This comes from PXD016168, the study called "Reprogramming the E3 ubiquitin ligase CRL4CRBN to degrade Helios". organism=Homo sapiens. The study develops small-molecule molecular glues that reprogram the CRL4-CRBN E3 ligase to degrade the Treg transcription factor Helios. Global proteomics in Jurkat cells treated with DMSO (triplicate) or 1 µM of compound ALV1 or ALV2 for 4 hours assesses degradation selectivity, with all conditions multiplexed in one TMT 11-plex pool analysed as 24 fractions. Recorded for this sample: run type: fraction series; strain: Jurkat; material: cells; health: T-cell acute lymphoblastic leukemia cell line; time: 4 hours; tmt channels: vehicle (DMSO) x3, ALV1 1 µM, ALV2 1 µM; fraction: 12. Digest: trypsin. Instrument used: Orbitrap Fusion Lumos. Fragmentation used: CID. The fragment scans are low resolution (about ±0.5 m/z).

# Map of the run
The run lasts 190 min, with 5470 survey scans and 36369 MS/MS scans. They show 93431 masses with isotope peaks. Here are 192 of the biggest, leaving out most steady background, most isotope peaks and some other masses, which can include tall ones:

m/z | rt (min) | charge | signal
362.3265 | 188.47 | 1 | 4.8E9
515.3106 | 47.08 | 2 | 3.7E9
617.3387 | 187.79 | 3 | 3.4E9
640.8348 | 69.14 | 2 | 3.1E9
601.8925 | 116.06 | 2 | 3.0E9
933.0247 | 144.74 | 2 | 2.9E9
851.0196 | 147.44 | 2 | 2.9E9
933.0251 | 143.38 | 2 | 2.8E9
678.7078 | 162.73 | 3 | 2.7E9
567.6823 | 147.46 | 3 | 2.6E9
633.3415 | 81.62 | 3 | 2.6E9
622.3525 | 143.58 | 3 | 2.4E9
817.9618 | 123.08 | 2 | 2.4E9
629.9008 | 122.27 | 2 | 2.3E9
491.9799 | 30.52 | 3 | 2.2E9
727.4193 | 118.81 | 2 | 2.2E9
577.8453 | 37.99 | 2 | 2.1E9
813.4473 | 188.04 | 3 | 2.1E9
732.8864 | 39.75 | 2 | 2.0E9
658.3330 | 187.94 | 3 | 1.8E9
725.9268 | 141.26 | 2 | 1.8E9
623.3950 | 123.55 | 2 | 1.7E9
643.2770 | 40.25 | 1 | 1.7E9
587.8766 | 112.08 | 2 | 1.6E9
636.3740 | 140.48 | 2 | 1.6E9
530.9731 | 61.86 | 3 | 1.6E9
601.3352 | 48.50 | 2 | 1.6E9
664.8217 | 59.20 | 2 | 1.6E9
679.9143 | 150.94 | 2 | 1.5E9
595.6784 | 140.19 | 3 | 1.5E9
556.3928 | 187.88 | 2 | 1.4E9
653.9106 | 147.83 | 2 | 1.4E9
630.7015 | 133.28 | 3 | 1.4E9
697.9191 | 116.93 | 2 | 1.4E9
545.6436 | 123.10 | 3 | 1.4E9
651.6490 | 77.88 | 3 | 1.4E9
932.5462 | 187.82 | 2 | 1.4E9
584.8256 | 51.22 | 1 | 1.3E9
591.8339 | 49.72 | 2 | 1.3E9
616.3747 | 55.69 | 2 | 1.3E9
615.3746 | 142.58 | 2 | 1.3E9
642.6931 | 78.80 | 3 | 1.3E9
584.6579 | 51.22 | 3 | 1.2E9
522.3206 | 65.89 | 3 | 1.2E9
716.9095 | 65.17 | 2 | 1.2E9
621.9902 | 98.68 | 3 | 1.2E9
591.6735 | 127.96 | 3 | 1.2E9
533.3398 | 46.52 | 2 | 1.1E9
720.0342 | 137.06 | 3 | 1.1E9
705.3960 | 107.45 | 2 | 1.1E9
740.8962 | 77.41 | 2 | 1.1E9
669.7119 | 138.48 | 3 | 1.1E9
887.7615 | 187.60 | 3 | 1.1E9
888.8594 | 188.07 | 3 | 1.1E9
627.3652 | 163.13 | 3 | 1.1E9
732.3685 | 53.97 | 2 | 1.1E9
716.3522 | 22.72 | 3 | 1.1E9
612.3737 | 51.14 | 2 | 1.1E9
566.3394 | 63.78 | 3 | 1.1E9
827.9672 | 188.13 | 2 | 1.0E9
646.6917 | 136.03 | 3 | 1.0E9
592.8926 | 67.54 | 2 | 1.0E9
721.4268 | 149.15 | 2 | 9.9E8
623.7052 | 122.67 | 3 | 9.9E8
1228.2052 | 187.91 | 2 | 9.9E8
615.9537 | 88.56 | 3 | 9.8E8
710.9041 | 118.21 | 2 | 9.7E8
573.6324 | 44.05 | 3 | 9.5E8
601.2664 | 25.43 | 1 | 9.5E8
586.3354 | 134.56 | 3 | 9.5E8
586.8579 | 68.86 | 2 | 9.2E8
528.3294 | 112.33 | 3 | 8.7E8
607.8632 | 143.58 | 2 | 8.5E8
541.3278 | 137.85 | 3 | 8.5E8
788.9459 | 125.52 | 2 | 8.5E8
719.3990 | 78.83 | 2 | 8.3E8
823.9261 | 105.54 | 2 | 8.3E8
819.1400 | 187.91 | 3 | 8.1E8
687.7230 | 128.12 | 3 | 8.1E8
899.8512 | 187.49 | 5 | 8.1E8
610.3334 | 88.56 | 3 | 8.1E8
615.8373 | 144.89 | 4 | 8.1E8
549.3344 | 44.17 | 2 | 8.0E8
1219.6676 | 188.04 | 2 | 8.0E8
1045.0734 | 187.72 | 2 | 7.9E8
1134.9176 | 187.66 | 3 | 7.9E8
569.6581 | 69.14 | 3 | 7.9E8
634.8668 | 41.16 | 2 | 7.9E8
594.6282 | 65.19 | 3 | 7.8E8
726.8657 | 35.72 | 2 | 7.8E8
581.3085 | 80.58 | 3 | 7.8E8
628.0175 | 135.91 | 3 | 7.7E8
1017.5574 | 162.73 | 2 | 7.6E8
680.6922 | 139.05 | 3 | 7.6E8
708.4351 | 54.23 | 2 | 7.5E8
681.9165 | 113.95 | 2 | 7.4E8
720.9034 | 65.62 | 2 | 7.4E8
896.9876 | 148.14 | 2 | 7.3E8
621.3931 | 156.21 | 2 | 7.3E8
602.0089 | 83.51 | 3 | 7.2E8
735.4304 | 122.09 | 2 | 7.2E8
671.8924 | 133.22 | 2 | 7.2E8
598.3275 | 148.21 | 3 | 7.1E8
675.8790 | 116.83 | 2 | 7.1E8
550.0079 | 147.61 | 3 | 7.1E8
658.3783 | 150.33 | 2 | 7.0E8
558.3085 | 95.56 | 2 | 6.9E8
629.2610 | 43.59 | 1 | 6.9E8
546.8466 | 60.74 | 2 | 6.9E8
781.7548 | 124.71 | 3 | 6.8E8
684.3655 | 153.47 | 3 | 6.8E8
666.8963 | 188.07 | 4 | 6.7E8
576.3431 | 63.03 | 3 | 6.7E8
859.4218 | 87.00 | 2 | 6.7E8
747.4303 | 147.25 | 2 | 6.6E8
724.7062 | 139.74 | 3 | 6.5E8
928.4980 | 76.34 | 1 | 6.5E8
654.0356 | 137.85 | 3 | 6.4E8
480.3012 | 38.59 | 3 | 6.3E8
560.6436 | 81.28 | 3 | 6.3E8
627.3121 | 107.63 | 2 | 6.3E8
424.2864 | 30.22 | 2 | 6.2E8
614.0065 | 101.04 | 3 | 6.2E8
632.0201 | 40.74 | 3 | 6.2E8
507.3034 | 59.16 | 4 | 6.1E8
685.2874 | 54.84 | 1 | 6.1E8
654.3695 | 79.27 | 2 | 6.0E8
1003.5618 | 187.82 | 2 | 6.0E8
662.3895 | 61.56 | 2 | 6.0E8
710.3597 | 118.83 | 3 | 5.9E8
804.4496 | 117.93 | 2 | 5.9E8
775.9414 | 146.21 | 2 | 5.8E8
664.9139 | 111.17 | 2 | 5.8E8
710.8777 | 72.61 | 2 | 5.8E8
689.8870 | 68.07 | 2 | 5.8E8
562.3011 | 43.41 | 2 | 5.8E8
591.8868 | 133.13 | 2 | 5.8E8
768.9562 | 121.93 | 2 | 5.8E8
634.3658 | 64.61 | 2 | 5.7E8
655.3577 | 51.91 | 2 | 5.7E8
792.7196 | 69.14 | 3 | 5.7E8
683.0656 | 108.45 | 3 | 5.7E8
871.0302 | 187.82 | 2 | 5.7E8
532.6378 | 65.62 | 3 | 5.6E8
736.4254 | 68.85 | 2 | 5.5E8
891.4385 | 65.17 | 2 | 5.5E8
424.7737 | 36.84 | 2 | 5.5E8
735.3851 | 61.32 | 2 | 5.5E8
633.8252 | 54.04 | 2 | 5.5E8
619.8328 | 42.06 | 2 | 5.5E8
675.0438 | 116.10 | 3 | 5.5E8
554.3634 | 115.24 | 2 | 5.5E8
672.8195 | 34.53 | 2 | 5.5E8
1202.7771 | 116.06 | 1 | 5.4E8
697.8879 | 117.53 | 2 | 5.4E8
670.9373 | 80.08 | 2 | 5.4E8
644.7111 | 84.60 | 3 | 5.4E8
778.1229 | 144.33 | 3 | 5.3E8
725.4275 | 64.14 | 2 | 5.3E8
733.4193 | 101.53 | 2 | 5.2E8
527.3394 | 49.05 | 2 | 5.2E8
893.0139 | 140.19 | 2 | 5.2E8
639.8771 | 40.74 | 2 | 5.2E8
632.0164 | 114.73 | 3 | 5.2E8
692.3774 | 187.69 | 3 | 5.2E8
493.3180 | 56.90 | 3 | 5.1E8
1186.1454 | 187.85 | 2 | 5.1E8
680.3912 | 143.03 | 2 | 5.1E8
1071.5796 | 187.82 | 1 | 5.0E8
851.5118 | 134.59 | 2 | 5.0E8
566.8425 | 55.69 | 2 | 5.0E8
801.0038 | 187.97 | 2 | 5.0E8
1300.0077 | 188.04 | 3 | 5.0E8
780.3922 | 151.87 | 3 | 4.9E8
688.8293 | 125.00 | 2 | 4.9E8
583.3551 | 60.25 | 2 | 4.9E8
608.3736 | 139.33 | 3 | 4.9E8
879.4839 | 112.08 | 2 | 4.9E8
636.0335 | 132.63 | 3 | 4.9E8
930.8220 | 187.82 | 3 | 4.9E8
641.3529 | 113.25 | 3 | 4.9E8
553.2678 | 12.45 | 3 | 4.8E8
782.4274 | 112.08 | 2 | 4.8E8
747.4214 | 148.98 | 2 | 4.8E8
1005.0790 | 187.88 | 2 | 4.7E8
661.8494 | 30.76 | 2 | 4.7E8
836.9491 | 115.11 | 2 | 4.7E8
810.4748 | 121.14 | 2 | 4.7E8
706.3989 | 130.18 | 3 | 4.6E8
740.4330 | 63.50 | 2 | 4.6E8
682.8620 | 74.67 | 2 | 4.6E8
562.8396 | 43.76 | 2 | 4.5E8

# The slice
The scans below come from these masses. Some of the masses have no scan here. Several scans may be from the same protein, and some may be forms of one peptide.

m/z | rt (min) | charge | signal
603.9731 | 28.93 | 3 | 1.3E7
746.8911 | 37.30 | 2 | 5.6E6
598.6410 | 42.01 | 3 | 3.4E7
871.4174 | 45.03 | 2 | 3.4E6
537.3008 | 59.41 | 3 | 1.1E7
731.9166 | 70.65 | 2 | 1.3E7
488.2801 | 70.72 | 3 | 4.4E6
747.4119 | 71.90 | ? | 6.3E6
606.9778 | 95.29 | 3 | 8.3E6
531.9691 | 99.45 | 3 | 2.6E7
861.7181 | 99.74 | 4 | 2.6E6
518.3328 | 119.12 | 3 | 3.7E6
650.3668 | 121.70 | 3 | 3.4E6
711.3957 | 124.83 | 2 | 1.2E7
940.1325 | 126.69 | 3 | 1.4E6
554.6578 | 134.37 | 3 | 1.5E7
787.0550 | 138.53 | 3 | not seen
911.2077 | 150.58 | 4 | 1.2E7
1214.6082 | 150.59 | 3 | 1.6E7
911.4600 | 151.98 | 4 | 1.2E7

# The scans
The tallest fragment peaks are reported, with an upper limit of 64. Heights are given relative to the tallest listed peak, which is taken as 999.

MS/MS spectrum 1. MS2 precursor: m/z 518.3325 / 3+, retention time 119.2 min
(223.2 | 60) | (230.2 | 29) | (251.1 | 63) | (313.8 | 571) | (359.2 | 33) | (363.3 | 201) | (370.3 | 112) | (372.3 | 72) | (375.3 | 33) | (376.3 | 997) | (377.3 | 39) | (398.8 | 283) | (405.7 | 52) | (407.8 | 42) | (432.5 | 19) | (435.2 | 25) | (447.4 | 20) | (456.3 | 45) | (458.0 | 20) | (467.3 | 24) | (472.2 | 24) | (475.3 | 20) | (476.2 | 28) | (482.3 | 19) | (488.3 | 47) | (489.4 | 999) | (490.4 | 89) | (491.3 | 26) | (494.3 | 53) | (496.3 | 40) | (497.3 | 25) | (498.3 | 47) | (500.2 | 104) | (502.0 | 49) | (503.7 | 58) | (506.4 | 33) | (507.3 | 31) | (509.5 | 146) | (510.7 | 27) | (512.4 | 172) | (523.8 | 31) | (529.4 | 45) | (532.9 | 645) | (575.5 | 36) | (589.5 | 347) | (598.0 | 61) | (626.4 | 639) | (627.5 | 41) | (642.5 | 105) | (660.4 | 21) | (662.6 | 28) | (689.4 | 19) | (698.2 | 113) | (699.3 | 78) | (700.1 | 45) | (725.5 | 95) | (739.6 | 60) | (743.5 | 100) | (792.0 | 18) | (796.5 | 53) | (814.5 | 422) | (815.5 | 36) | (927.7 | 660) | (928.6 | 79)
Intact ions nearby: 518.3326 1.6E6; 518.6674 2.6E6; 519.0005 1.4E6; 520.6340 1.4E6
Peak labels: y3++ = 313.8; b1 = 359.2; b5-H2O++ = 363.3; y4++ = 370.3; b5++ = 372.3; y1 = 376.3; y1 isotope = 377.3; b6-H2O++ = 398.8; b6++ = 407.8; y6++ = 456.3; y2 = 489.4; y2 isotope = 490.4; prec-H2O+++ = 512.4; b3 = 529.4; b8++ = 532.9; b9++ = 589.5; y9++ = 598.0; y3 = 626.4; y3 isotope = 627.5; b4 = 642.5; b5-H2O = 725.5; y4 = 739.6; b5 = 743.5; b6-H2O = 796.5; b6 = 814.5; b6 isotope = 815.5; b7 = 927.7; b7 isotope = 928.6
Rank 1: [+229.1629]-ELGITALHIK[+229.1629]
ID confidence: 0.99
Alternative assignments: none close
From: Small ribosomal subunit protein uS11 (RPS14, P62263)

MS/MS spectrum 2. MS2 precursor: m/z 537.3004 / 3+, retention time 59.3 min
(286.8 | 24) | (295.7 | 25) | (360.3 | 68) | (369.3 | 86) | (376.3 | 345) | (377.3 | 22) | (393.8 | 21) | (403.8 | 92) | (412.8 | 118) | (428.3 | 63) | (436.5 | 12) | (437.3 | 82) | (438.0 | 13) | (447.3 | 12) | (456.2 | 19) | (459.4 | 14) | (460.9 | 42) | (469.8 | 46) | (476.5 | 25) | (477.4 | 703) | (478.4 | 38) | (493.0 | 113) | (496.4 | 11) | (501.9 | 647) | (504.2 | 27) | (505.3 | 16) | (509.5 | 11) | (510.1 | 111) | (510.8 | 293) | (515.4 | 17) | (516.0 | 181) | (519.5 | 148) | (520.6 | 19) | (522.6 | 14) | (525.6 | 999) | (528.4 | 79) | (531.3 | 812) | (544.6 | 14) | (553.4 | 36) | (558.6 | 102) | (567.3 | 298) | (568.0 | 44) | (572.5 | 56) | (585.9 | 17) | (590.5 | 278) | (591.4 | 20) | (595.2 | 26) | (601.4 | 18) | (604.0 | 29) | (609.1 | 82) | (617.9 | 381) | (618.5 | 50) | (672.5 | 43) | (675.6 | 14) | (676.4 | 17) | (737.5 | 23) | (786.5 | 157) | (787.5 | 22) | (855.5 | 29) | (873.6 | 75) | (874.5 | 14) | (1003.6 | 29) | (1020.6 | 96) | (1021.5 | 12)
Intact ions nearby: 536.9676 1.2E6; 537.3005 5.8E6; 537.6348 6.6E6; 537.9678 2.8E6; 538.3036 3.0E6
Peak labels: y4++ = 369.3; y1 = 376.3; y1 isotope = 377.3; b5++ = 393.8; y5-H2O++ = 403.8; y5++ = 412.8; b6-H2O++ = 428.3; b6++ = 437.3; y6-H2O++ = 460.9; y6++ = 469.8; y2 = 477.4; y2 isotope = 478.4; b7-H2O++ = 501.9; b7++ = 510.8; prec-H2O+++ = 531.3; b8-H2O++ = 558.6; b8++ = 567.3; y3-H2O = 572.5; y3 = 590.5; y3 isotope = 591.4; b9-H2O++ = 609.1; b9++ = 617.9; b4 = 672.5; y4 = 737.5; b5 = 786.5; b5 isotope = 787.5; b6-H2O = 855.5; b6 = 873.6; b6 isotope = 874.5; b7-NH3 = 1003.6; b7 = 1020.6; b7 isotope = 1021.5
Rank 1: [+229.1629]-LEEANSM[+15.9949]LTK[+229.1629]
ID confidence: 0.99
Alternative assignments: none close
From: Rho-associated protein kinase 1 (ROCK1, Q13464)

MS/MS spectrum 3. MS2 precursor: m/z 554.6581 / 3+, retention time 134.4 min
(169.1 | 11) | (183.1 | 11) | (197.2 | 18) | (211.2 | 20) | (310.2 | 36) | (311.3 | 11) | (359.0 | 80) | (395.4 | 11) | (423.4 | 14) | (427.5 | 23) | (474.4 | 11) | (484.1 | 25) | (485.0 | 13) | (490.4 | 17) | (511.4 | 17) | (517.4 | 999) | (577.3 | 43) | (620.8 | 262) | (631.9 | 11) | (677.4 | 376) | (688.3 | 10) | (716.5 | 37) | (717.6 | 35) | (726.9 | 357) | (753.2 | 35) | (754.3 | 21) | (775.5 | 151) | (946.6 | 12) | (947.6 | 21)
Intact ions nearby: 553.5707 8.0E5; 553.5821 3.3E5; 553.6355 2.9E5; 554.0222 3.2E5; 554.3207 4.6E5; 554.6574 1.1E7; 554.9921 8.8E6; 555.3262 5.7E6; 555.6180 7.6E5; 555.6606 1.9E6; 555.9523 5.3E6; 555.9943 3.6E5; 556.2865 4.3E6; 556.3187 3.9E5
Peak labels: b2 = 211.2; b3 = 310.2; y4++ = 359.0; b4 = 423.4; y5++ = 427.5; y6++ = 484.1; y2 = 490.4; y11+++ = 517.4; y8++ = 620.8; y9++ = 677.4; y4 = 716.5; b8 = 946.6
Rank 1: IPVLSWIHPENK[+229.1629]
ID confidence: 0.99
Alternative assignments: none close
From: Myotubularin (MTM1, Q13496)

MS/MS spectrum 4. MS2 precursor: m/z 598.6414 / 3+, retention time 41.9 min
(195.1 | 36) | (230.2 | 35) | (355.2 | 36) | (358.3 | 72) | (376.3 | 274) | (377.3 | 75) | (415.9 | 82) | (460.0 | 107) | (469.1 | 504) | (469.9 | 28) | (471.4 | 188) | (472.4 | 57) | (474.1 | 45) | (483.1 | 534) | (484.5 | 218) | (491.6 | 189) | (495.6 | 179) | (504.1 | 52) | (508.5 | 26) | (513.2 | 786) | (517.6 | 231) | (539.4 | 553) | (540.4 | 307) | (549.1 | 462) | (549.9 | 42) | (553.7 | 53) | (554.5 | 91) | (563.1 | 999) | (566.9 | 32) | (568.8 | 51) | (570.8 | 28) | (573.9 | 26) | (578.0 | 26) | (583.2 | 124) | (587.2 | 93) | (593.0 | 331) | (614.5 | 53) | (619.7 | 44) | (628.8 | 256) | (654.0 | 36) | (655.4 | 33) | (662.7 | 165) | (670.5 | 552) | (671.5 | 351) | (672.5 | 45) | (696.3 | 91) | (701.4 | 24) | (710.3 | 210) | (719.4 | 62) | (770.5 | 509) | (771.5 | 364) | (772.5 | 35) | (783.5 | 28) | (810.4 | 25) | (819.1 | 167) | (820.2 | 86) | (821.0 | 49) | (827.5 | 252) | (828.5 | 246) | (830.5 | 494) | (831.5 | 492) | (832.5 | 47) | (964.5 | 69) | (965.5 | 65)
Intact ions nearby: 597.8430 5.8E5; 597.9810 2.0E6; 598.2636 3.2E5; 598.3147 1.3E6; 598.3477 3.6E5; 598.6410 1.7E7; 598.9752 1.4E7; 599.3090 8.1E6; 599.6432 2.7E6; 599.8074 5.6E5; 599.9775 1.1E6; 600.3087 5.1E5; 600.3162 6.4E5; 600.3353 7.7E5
Peak labels: b1 = 358.3; y1 = 376.3; y1 isotope = 377.3; y4++ = 415.9; b2 = 471.4; b2 isotope = 472.4; b7++ = 483.1; y5++ = 484.5; y6++ = 513.2; y2 = 539.4; b8++ = 563.1; prec-H2O+++ = 593.0; b9++ = 628.8; b4 = 655.4; y9++ = 662.7; y3 = 670.5; b5 = 770.5; b6 = 827.5; y4 = 830.5; b7 = 964.5
Rank 1: [+229.1629]-QIPSDGHC[+57.0215]MYK[+229.1629]
ID confidence: 0.99
Alternative assignments: none close
From: Deubiquitinase OTUD6B (OTUD6B, Q8N6M0)

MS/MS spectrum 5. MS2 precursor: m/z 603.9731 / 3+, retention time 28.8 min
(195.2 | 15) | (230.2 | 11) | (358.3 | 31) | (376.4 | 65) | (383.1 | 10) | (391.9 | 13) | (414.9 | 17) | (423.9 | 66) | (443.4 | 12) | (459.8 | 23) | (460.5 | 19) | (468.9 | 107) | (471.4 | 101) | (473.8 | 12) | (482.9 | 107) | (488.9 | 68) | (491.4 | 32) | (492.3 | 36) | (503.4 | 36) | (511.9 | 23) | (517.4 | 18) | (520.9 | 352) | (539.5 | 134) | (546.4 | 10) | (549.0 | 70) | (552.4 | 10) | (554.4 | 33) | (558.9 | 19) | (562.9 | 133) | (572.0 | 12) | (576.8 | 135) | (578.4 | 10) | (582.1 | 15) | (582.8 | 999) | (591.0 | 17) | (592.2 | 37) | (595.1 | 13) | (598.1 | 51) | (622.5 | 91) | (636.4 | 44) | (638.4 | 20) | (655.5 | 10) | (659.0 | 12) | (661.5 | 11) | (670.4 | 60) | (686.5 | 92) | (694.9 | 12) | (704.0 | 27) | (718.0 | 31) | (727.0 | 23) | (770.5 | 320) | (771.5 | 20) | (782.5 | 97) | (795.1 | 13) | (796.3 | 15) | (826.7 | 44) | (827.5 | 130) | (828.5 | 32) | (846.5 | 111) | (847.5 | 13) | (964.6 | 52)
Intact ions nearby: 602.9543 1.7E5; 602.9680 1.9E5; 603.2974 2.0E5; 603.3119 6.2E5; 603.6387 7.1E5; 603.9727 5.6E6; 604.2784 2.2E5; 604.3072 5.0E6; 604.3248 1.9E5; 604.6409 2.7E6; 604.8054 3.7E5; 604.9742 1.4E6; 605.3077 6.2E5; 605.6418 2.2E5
Compared with scan 4, this peptide measures about 16.00 Da heavier. The peaks in common include scan 4's b2, b5, b6, b7, b7++, b8++, y1 and y2. Shifted by that mass, divided by the ion's charge: scan 4's b9++ to 636.4, y3 to 686.5, y4 to 846.5, y4++ to 423.9, y5++ to 492.3.
Peak labels: y1 = 376.4; y4++ = 423.9; b2 = 471.4; b7++ = 482.9; y5++ = 492.3; y6++ = 520.9; y2 = 539.5; b8++ = 562.9; prec-H2O+++ = 598.1; b9++ = 636.4; y9++ = 670.4; y3 = 686.5; y10++ = 727.0; b5 = 770.5; b5 isotope = 771.5; b6 = 827.5; y4 = 846.5; y4 isotope = 847.5; b7 = 964.6
Rank 1: [+229.1629]-QIPSDGHC[+57.0215]M[+15.9949]YK[+229.1629]
ID confidence: 0.99
Alternative assignments: none close
From: Deubiquitinase OTUD6B (OTUD6B, Q8N6M0)

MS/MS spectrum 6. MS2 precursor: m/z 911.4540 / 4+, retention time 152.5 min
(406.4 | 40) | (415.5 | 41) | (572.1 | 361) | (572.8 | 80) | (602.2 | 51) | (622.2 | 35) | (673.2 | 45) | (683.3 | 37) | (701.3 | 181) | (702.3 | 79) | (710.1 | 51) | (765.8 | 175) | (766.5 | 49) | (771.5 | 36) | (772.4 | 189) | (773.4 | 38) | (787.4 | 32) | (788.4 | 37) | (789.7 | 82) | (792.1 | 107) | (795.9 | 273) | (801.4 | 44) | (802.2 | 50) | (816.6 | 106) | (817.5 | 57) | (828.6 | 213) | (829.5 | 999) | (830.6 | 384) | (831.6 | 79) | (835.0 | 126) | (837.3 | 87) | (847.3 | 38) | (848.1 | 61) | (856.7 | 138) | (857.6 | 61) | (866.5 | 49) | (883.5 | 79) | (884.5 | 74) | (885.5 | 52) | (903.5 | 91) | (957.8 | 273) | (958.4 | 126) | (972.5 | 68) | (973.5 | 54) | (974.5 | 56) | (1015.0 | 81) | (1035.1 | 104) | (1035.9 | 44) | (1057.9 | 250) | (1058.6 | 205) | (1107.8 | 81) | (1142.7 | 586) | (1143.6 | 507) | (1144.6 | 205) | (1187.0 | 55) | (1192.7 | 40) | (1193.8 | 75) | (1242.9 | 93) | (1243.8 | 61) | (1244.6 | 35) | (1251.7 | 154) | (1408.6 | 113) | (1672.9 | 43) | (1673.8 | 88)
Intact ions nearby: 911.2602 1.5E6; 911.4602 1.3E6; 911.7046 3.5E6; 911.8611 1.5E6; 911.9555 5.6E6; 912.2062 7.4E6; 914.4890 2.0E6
Peak labels: y11++ = 572.1; y6-H2O = 701.3; y6-H2O isotope = 702.3; y7 = 816.6; y7 isotope = 817.5; b6 = 829.5; b6 isotope = 830.6; y8 = 903.5; y19++ = 957.8; y9 = 974.5; y21++ = 1057.9; y11 = 1142.7; y11 isotope = 1143.6; b23-H2O++ = 1192.7
Rank 1: [+229.1629]-ALSQTVPSSGTN[+0.9840]GVSLPADC[+57.0215]TGAVPAASPDTAAWR
ID confidence: 0.30
Alternative assignments: none close
From: Ran-binding protein 3 (RANBP3, Q9H6Z4), if the peptide is right

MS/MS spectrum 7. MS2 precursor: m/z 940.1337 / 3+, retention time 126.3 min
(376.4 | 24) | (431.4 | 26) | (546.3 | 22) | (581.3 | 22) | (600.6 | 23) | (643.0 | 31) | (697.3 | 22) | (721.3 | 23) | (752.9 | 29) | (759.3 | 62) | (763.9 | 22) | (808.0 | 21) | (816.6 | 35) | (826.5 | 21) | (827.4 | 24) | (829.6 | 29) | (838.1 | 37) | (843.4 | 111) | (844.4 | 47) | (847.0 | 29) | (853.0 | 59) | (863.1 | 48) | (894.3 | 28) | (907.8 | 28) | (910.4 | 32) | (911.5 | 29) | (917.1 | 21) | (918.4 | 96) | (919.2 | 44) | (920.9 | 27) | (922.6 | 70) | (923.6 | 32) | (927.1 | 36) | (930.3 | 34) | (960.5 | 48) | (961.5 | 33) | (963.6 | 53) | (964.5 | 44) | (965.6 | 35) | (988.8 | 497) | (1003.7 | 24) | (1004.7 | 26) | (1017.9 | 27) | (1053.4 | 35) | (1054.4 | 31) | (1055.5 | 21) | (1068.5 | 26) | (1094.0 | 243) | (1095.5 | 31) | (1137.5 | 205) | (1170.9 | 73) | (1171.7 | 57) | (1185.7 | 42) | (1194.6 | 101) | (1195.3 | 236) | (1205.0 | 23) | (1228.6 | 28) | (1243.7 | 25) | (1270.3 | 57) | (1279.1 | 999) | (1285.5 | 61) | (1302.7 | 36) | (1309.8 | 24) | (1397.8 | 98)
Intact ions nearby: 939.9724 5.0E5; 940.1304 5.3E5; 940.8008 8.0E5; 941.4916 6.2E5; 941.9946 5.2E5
Peak labels: y4 = 431.4; y5 = 546.3; y15++ = 838.1; y8 = 843.4; y8 isotope = 844.4; b7 = 960.5; b7 isotope = 961.5; b16++ = 988.8; b18++ = 1094.0; b19++ = 1137.5; b20++ = 1194.6; b22++ = 1279.1; b11-NH3 = 1285.5; b11 = 1302.7
Rank 1: [+229.1629]-EN[+0.9840]GSDNLPSSAGSGDK[+229.1629]PLSDPAPF
ID confidence: 0.65
Alternative assignments: [+229.1629]-ENGSDN[+0.9840]LPSSAGSGDK[+229.1629]PLSDPAPF (0.15)
The peaks do not settle the modification site.
From: Tumor protein D54 (TPD52L2, O43399), if the peptide is right

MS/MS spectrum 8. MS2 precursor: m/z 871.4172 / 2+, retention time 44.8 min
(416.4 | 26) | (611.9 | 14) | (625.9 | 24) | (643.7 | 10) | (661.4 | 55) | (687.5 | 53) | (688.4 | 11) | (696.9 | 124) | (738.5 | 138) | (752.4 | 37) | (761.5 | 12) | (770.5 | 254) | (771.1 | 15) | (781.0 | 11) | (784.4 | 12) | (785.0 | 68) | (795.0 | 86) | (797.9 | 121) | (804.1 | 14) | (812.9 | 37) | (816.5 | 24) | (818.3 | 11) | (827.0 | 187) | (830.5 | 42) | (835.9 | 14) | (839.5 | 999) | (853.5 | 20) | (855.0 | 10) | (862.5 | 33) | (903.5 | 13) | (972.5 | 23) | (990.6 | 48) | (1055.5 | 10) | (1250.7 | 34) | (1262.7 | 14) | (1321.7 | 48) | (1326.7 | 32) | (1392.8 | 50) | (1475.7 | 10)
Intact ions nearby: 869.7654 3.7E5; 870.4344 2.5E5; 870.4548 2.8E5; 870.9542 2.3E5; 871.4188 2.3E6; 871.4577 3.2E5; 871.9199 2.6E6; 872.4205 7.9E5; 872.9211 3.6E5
Peak labels: b2 = 416.4; b9++ = 625.9; b10++ = 661.4; b4 = 687.5; b4 isotope = 688.4; b11++ = 696.9; y7 = 752.4; b12++ = 770.5; b5 = 816.5; b13++ = 827.0; y8 = 839.5; prec-H2O++ = 862.5; b6 = 903.5; b7-H2O = 972.5; b7 = 990.6; b9 = 1250.7; b10 = 1321.7; y12 = 1326.7; b11 = 1392.8
Rank 1: [+229.1629]-ADRDESSPYAAM[+15.9949]LA
ID confidence: 0.99
Alternative assignments: none close
From: Small ribosomal subunit protein uS11 (RPS14, P62263)

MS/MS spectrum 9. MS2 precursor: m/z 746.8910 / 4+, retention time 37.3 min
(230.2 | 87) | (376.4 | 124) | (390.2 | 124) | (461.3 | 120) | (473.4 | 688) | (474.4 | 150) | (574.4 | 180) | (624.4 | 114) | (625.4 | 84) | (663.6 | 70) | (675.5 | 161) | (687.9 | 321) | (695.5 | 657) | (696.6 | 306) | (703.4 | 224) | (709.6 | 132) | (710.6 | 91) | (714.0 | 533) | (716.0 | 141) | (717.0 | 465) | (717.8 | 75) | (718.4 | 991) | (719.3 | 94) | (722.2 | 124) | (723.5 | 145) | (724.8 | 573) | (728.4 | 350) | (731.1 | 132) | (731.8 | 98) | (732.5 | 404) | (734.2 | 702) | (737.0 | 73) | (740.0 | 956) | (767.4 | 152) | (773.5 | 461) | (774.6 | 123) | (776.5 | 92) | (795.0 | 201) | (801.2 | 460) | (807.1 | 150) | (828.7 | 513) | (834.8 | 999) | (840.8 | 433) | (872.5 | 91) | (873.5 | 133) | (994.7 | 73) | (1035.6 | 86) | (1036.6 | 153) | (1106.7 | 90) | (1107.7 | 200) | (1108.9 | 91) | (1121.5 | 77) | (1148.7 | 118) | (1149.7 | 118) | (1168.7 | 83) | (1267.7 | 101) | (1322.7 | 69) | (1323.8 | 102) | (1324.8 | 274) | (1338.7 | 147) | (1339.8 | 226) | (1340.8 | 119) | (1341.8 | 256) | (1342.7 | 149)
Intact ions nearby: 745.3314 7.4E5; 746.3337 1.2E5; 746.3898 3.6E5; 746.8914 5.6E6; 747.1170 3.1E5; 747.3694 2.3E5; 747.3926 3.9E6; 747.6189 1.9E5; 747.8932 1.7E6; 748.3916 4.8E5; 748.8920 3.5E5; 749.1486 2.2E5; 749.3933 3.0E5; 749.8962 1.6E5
Peak labels: no ion series assigned
Rank 1: none found

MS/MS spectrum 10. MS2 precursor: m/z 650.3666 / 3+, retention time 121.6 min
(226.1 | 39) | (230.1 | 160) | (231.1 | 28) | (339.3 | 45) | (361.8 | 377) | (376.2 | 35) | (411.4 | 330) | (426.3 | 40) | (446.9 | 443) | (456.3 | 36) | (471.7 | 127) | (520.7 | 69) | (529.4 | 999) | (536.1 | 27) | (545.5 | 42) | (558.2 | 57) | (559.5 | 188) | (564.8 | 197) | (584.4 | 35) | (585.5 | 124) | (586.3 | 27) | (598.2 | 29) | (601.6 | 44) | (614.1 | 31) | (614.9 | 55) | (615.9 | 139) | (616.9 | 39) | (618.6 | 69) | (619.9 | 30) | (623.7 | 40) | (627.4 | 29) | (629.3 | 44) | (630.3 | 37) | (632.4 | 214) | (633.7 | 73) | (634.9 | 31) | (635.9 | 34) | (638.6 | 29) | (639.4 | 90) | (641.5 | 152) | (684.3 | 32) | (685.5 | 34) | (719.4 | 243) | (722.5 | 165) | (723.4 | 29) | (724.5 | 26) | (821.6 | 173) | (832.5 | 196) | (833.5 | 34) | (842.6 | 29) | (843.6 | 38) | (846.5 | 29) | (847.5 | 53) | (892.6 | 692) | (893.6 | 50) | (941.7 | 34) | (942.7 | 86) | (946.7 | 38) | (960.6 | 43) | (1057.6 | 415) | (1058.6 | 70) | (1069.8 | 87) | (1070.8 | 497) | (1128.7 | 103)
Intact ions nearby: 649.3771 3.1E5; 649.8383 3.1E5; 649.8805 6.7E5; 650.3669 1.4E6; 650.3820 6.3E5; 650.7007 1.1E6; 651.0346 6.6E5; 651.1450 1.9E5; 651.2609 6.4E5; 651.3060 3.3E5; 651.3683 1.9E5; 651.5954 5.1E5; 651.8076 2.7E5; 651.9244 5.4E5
Peak labels: b4++ = 361.8; b5++ = 411.4; b6++ = 446.9; y9++ = 529.4; b8++ = 559.5; y10++ = 564.8; b3 = 585.5; b3 isotope = 586.3; b9++ = 615.9; y5 = 632.4; y6 = 719.4; b4 = 722.5; b4 isotope = 723.4; b5 = 821.6; y7 = 832.5; y7 isotope = 833.5; b6 = 892.6; b6 isotope = 893.6; y8 = 960.6; y9 = 1057.6; y9 isotope = 1058.6; y10 = 1128.7
Rank 1: [+229.1629]-LLEHVAPQLSPSC[+57.0215]LR
ID confidence: 0.99
Alternative assignments: none close
From: Signal-induced proliferation-associated protein 1 (SIPA1, Q96FS4)

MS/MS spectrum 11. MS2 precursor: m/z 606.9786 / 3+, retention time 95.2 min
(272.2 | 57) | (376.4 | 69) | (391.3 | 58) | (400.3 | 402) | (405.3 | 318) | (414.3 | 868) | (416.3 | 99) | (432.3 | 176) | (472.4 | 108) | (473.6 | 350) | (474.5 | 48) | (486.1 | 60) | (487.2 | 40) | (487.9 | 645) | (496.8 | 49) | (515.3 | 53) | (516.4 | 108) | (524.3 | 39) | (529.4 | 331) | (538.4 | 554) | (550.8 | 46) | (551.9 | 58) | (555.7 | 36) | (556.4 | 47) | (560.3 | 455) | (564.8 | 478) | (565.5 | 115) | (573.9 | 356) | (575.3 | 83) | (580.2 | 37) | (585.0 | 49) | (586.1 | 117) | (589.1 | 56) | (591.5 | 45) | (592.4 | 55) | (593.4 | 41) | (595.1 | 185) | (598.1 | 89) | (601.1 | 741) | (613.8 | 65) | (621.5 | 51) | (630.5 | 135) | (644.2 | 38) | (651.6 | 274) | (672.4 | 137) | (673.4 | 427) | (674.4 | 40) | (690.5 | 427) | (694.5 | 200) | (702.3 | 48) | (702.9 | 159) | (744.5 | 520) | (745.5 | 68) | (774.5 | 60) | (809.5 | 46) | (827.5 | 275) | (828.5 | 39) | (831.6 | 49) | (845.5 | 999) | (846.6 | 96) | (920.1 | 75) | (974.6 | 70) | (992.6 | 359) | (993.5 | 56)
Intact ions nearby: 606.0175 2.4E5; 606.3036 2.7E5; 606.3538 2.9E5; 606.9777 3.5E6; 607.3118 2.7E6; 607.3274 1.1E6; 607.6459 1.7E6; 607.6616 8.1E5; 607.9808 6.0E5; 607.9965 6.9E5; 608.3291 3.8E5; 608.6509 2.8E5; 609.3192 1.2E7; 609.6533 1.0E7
Peak labels: y2 = 272.2; y3 = 432.3; b2 = 472.4; b6++ or y12+++ = 487.9; y8++ = 496.8; b7-H2O++ = 529.4; b7++ = 538.4; y4 = 560.3; y9++ = 565.5; b8++ = 573.9; prec-H2O+++ = 601.1; b9++ = 630.5; b4-H2O = 672.4; y5 = 673.4; b4 = 690.5; b10++ = 694.5; y6 = 744.5; y6 isotope = 745.5; b11++ = 774.5; b5-H2O = 809.5; b5 = 827.5; y7 = 845.5; y7 isotope = 846.6; b6 = 974.6; y8 = 992.6; y8 isotope = 993.5
Rank 1: [+229.1629]-EIMSHFTALQC[+57.0215]PR
ID confidence: 0.99
Alternative assignments: none close
From: Caspase-10 (CASP10, Q92851)

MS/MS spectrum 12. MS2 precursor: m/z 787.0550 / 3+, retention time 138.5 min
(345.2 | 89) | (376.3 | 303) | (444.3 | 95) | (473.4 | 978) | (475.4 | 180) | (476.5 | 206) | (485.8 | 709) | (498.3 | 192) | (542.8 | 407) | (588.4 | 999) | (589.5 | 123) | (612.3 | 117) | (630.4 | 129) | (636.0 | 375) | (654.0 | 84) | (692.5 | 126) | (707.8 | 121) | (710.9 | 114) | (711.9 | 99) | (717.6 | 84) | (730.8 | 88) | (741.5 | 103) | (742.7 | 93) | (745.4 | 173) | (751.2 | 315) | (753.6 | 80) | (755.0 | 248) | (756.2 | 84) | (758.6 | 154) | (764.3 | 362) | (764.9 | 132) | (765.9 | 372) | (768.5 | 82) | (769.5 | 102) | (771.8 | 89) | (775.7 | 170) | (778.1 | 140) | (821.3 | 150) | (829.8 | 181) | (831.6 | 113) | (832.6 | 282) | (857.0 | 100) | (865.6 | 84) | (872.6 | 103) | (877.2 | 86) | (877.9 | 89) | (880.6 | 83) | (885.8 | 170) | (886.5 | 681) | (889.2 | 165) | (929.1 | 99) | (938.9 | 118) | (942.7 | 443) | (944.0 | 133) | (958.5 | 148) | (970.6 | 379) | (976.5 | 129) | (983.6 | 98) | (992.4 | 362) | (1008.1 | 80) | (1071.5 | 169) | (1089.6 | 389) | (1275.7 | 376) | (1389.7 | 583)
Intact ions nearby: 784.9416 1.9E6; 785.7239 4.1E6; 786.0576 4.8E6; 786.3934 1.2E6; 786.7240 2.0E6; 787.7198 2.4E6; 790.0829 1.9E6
Peak labels: b3 = 345.2; y1 = 376.3; b4 = 444.3; y2 = 473.4; y7++ = 485.8; y8++ = 542.8; y3 = 588.4; y3 isotope = 589.5; b6-H2O = 612.3; b6 = 630.4; y9++ = 636.0; y10++ = 692.5; y5-NH3 = 741.5; y5 = 758.6; y12++ = 764.3; b16++ = 829.8; y14++ = 865.6; b17++ = 886.5; b18++ = 944.0; y16++ or b10-H2O = 958.5; y7 = 970.6; b10 = 976.5; b19-H2O++ = 983.6; b19++ = 992.4; y17++ = 1008.1; b11 = 1089.6; b12 = 1275.7; b13 = 1389.7
Rank 1: C[+57.0215]IAVGESDGSIWNPDGIDPK[+229.1629]
ID confidence: 0.99
Alternative assignments: none close
From: Glutamate dehydrogenase 1, mitochondrial (GLUD1, P00367) (or a close relative)

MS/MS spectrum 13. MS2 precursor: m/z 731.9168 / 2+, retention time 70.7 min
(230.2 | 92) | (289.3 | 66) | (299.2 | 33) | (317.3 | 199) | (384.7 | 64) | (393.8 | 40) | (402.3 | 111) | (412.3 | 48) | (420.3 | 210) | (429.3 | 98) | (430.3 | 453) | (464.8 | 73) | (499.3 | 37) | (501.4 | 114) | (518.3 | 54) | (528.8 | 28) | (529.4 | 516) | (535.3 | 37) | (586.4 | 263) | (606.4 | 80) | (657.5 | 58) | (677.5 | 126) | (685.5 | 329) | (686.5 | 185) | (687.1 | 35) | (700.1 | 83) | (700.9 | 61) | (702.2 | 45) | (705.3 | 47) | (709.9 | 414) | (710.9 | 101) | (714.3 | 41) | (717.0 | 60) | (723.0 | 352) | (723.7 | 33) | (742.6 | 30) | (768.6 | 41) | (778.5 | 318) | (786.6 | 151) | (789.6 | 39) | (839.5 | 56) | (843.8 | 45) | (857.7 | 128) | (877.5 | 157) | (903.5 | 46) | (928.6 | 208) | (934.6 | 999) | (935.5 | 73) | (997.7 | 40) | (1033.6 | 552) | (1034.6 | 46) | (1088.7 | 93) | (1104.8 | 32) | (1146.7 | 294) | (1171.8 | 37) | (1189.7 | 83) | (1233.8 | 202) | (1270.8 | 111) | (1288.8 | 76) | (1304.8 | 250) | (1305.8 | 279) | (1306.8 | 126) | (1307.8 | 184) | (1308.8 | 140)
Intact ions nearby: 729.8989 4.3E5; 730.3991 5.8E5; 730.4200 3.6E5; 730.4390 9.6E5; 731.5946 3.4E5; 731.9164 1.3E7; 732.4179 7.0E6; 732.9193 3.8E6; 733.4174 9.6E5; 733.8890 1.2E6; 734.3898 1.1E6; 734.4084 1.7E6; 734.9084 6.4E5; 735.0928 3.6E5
Peak labels: a1 = 289.3; b1 = 317.3; a2 = 402.3; b2-H2O = 412.3; b2 = 430.3; a3 = 501.4; y4-NH3 = 518.3; b3 = 529.4; y4 = 535.3; b4 = 586.4; y5 = 606.4; a5 = 657.5; y6 = 677.5; b5 = 685.5; b5 isotope = 686.5; prec-H2O++ = 723.0; b6-H2O = 768.6; y7 = 778.5; b6 = 786.6; b7-H2O = 839.5; b7 = 857.7; y8 = 877.5; b8 = 928.6; y9 = 934.6; y9 isotope = 935.5; y10 = 1033.6; y10 isotope = 1034.6; b9 = 1088.7; y11 = 1146.7; b10-H2O = 1171.8; b10 = 1189.7; b11-H2O = 1270.8; b11 = 1288.8
Rank 1: [+229.1629]-SLVGVTAAC[+57.0215]TVR
ID confidence: 0.99
Alternative assignments: none close
From: General transcription and DNA repair factor IIH helicase/translocase subunit XPB (ERCC3, P19447)

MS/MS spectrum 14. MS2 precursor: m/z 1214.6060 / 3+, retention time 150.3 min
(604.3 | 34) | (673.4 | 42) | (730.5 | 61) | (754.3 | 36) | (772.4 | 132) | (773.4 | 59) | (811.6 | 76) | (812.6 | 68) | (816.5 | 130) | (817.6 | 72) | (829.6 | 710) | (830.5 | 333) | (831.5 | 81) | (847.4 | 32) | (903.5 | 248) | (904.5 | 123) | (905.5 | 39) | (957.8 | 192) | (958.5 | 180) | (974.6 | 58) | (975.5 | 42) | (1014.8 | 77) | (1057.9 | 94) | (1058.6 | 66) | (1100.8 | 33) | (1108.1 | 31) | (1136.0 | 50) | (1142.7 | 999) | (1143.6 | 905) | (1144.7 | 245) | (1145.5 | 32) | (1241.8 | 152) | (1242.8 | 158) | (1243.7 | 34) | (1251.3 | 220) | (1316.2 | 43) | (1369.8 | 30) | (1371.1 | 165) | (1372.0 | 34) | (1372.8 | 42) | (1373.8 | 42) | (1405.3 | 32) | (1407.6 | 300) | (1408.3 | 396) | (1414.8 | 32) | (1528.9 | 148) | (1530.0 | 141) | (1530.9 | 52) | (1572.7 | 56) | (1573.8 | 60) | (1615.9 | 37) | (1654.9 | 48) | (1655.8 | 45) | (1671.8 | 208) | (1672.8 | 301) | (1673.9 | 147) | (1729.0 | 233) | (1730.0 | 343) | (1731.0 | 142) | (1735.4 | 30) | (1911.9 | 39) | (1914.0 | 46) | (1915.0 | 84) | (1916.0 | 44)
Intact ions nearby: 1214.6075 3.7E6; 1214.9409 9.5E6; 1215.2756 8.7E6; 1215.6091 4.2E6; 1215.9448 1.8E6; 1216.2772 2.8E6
Peak labels: y5 = 604.3; b5 = 730.5; b6-H2O = 811.6; y7 = 816.5; y7 isotope = 817.6; b6 = 829.6; b6 isotope = 830.5; y8 = 903.5; y8 isotope = 904.5; y19++ = 957.8; y9 = 974.6; y9 isotope = 975.5; y21++ = 1057.9; b9 = 1100.8; y11 = 1142.7; y11 isotope = 1143.6; y14 = 1369.8; b12 = 1372.8; b12 isotope = 1373.8; y29++ = 1407.6; b14 = 1528.9; b14 isotope = 1530.0; b15 = 1615.9; y34++ = 1671.8; b16 = 1729.0; y19 = 1914.0
Rank 1: [+229.1629]-ALSQTVPSSGTNGVSLPADC[+57.0215]TGAVPAASPDTAAWR
ID confidence: 0.90
Alternative assignments: none close
From: Ran-binding protein 3 (RANBP3, Q9H6Z4)

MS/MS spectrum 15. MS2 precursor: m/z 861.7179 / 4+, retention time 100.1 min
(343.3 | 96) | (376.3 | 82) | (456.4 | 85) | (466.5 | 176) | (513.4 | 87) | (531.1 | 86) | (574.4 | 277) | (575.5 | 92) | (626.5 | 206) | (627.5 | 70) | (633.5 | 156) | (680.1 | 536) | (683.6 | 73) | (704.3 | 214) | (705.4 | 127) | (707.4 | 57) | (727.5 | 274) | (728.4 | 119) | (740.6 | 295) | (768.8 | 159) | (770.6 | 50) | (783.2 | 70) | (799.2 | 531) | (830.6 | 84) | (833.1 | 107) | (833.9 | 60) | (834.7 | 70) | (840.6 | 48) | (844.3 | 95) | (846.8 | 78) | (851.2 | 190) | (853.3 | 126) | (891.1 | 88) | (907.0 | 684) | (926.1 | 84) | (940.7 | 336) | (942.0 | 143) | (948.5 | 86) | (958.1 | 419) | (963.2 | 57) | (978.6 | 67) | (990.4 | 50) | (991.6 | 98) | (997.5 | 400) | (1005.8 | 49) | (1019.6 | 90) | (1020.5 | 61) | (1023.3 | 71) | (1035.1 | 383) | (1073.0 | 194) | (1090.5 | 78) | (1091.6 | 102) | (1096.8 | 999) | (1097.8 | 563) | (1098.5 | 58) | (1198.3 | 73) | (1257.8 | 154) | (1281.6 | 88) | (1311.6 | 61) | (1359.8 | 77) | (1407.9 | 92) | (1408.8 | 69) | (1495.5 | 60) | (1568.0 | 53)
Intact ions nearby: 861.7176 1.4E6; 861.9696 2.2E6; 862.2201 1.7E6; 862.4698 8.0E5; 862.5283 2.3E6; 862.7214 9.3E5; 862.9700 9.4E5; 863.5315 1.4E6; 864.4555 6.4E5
Peak labels: b1 = 343.3; y1 = 376.3; b2 = 456.4; y4++ = 466.5; b3 = 513.4; y5++ = 531.1; y3 = 574.4; y3 isotope = 575.5; b4 = 626.5; b4 isotope = 627.5; y14+++ = 680.1; y9++ or b13++ = 704.3; b5 = 727.5; b5 isotope = 728.4; y10++ = 768.8; y19+++ = 799.2; y11++ = 833.1; b20++ = 1098.5; b13 = 1407.9; b13 isotope = 1408.8
Rank 1: [+229.1629]-LLGLTPPEGGAGDRSEEEASSTEK[+229.1629]PTK[+229.1629]
ID confidence: 0.99
Alternative assignments: none close
From: Nucleolar protein 12 (NOL12, Q9UGY1)

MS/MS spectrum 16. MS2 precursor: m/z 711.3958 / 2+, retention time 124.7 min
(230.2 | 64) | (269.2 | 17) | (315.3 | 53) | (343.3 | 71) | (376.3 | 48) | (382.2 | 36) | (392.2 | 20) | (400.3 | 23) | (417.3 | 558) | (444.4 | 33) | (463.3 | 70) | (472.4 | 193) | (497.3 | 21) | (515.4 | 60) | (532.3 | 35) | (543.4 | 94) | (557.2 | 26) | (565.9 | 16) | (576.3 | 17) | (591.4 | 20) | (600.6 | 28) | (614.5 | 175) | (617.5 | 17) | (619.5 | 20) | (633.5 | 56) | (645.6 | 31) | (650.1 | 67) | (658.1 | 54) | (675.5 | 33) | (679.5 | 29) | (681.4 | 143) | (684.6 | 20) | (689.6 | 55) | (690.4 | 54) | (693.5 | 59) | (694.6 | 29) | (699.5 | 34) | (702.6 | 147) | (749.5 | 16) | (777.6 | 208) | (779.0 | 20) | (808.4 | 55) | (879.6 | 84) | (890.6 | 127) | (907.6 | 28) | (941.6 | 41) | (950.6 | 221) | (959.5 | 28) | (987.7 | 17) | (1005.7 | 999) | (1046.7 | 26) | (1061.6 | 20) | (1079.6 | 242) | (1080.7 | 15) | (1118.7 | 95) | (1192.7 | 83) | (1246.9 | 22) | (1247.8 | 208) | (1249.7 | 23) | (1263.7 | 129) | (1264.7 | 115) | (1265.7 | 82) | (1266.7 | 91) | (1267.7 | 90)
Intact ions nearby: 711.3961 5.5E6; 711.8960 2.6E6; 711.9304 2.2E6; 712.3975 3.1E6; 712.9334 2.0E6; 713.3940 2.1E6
Peak labels: a1 = 315.3; b1 = 343.3; y3-NH3 = 400.3; y3 = 417.3; a2 = 444.4; b2 = 472.4; a3 = 515.4; y4 = 532.3; b3 = 543.4; b4 = 614.5; y5 = 645.6; prec-H2O++ = 702.6; b5 = 777.6; y6 = 808.4; y7 = 879.6; b6 = 890.6; y8 = 950.6; b7-H2O = 987.7; b7 = 1005.7; y9-H2O = 1061.6; y9 = 1079.6; y9 isotope = 1080.7; b8 = 1118.7; b9 = 1247.8
Rank 1: [+229.1629]-LEAAYLDLQ[+0.9840]R
ID confidence: 0.99
Alternative assignments: none close
From: Tubulin-specific chaperone A (TBCA, O75347)

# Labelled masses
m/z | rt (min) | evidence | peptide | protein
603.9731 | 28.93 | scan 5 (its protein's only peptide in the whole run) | [+229.1629]-QIPSDGHC[+57.0215]M[+15.9949]YK[+229.1629] | OTUD6B (rests on one peptide)
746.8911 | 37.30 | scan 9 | not assigned | -
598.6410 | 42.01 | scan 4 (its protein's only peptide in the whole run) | [+229.1629]-QIPSDGHC[+57.0215]MYK[+229.1629] | OTUD6B (rests on one peptide)
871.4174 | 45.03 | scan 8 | [+229.1629]-ADRDESSPYAAM[+15.9949]LA | RPS14
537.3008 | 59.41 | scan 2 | [+229.1629]-LEEANSM[+15.9949]LTK[+229.1629] | ROCK1
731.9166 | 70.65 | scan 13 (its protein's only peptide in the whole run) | [+229.1629]-SLVGVTAAC[+57.0215]TVR | ERCC3 (rests on one peptide)
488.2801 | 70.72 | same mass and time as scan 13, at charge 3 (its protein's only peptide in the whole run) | [+229.1629]-SLVGVTAAC[+57.0215]TVR | ERCC3 (rests on one peptide)
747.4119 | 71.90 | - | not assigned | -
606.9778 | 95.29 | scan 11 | [+229.1629]-EIMSHFTALQC[+57.0215]PR | CASP10
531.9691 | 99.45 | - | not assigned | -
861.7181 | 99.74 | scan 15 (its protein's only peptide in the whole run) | [+229.1629]-LLGLTPPEGGAGDRSEEEASSTEK[+229.1629]PTK[+229.1629] | NOL12 (rests on one peptide)
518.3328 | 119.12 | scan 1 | [+229.1629]-ELGITALHIK[+229.1629] | RPS14
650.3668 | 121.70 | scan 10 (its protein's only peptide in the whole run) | [+229.1629]-LLEHVAPQLSPSC[+57.0215]LR | SIPA1 (rests on one peptide)
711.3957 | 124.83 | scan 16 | [+229.1629]-LEAAYLDLQ[+0.9840]R | TBCA
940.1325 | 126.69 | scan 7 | [+229.1629]-EN[+0.9840]GSDNLPSSAGSGDK[+229.1629]PLSDPAPF (uncertain) | TPD52L2, if the peptide is right
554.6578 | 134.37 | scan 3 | IPVLSWIHPENK[+229.1629] | MTM1
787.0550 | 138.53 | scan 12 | C[+57.0215]IAVGESDGSIWNPDGIDPK[+229.1629] | GLUD1 (or a close relative)
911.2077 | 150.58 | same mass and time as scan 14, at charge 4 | [+229.1629]-ALSQTVPSSGTNGVSLPADC[+57.0215]TGAVPAASPDTAAWR | RANBP3
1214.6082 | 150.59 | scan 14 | [+229.1629]-ALSQTVPSSGTNGVSLPADC[+57.0215]TGAVPAASPDTAAWR | RANBP3
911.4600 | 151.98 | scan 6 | [+229.1629]-ALSQTVPSSGTN[+0.9840]GVSLPADC[+57.0215]TGAVPAASPDTAAWR (only a guess) | RANBP3, if the peptide is right

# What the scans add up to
- Scans 1 and 8: 2 peptides of Small ribosomal subunit protein uS11 (RPS14, P62263). These scans cover residues 64-77 and 87-96 of its 151 residues.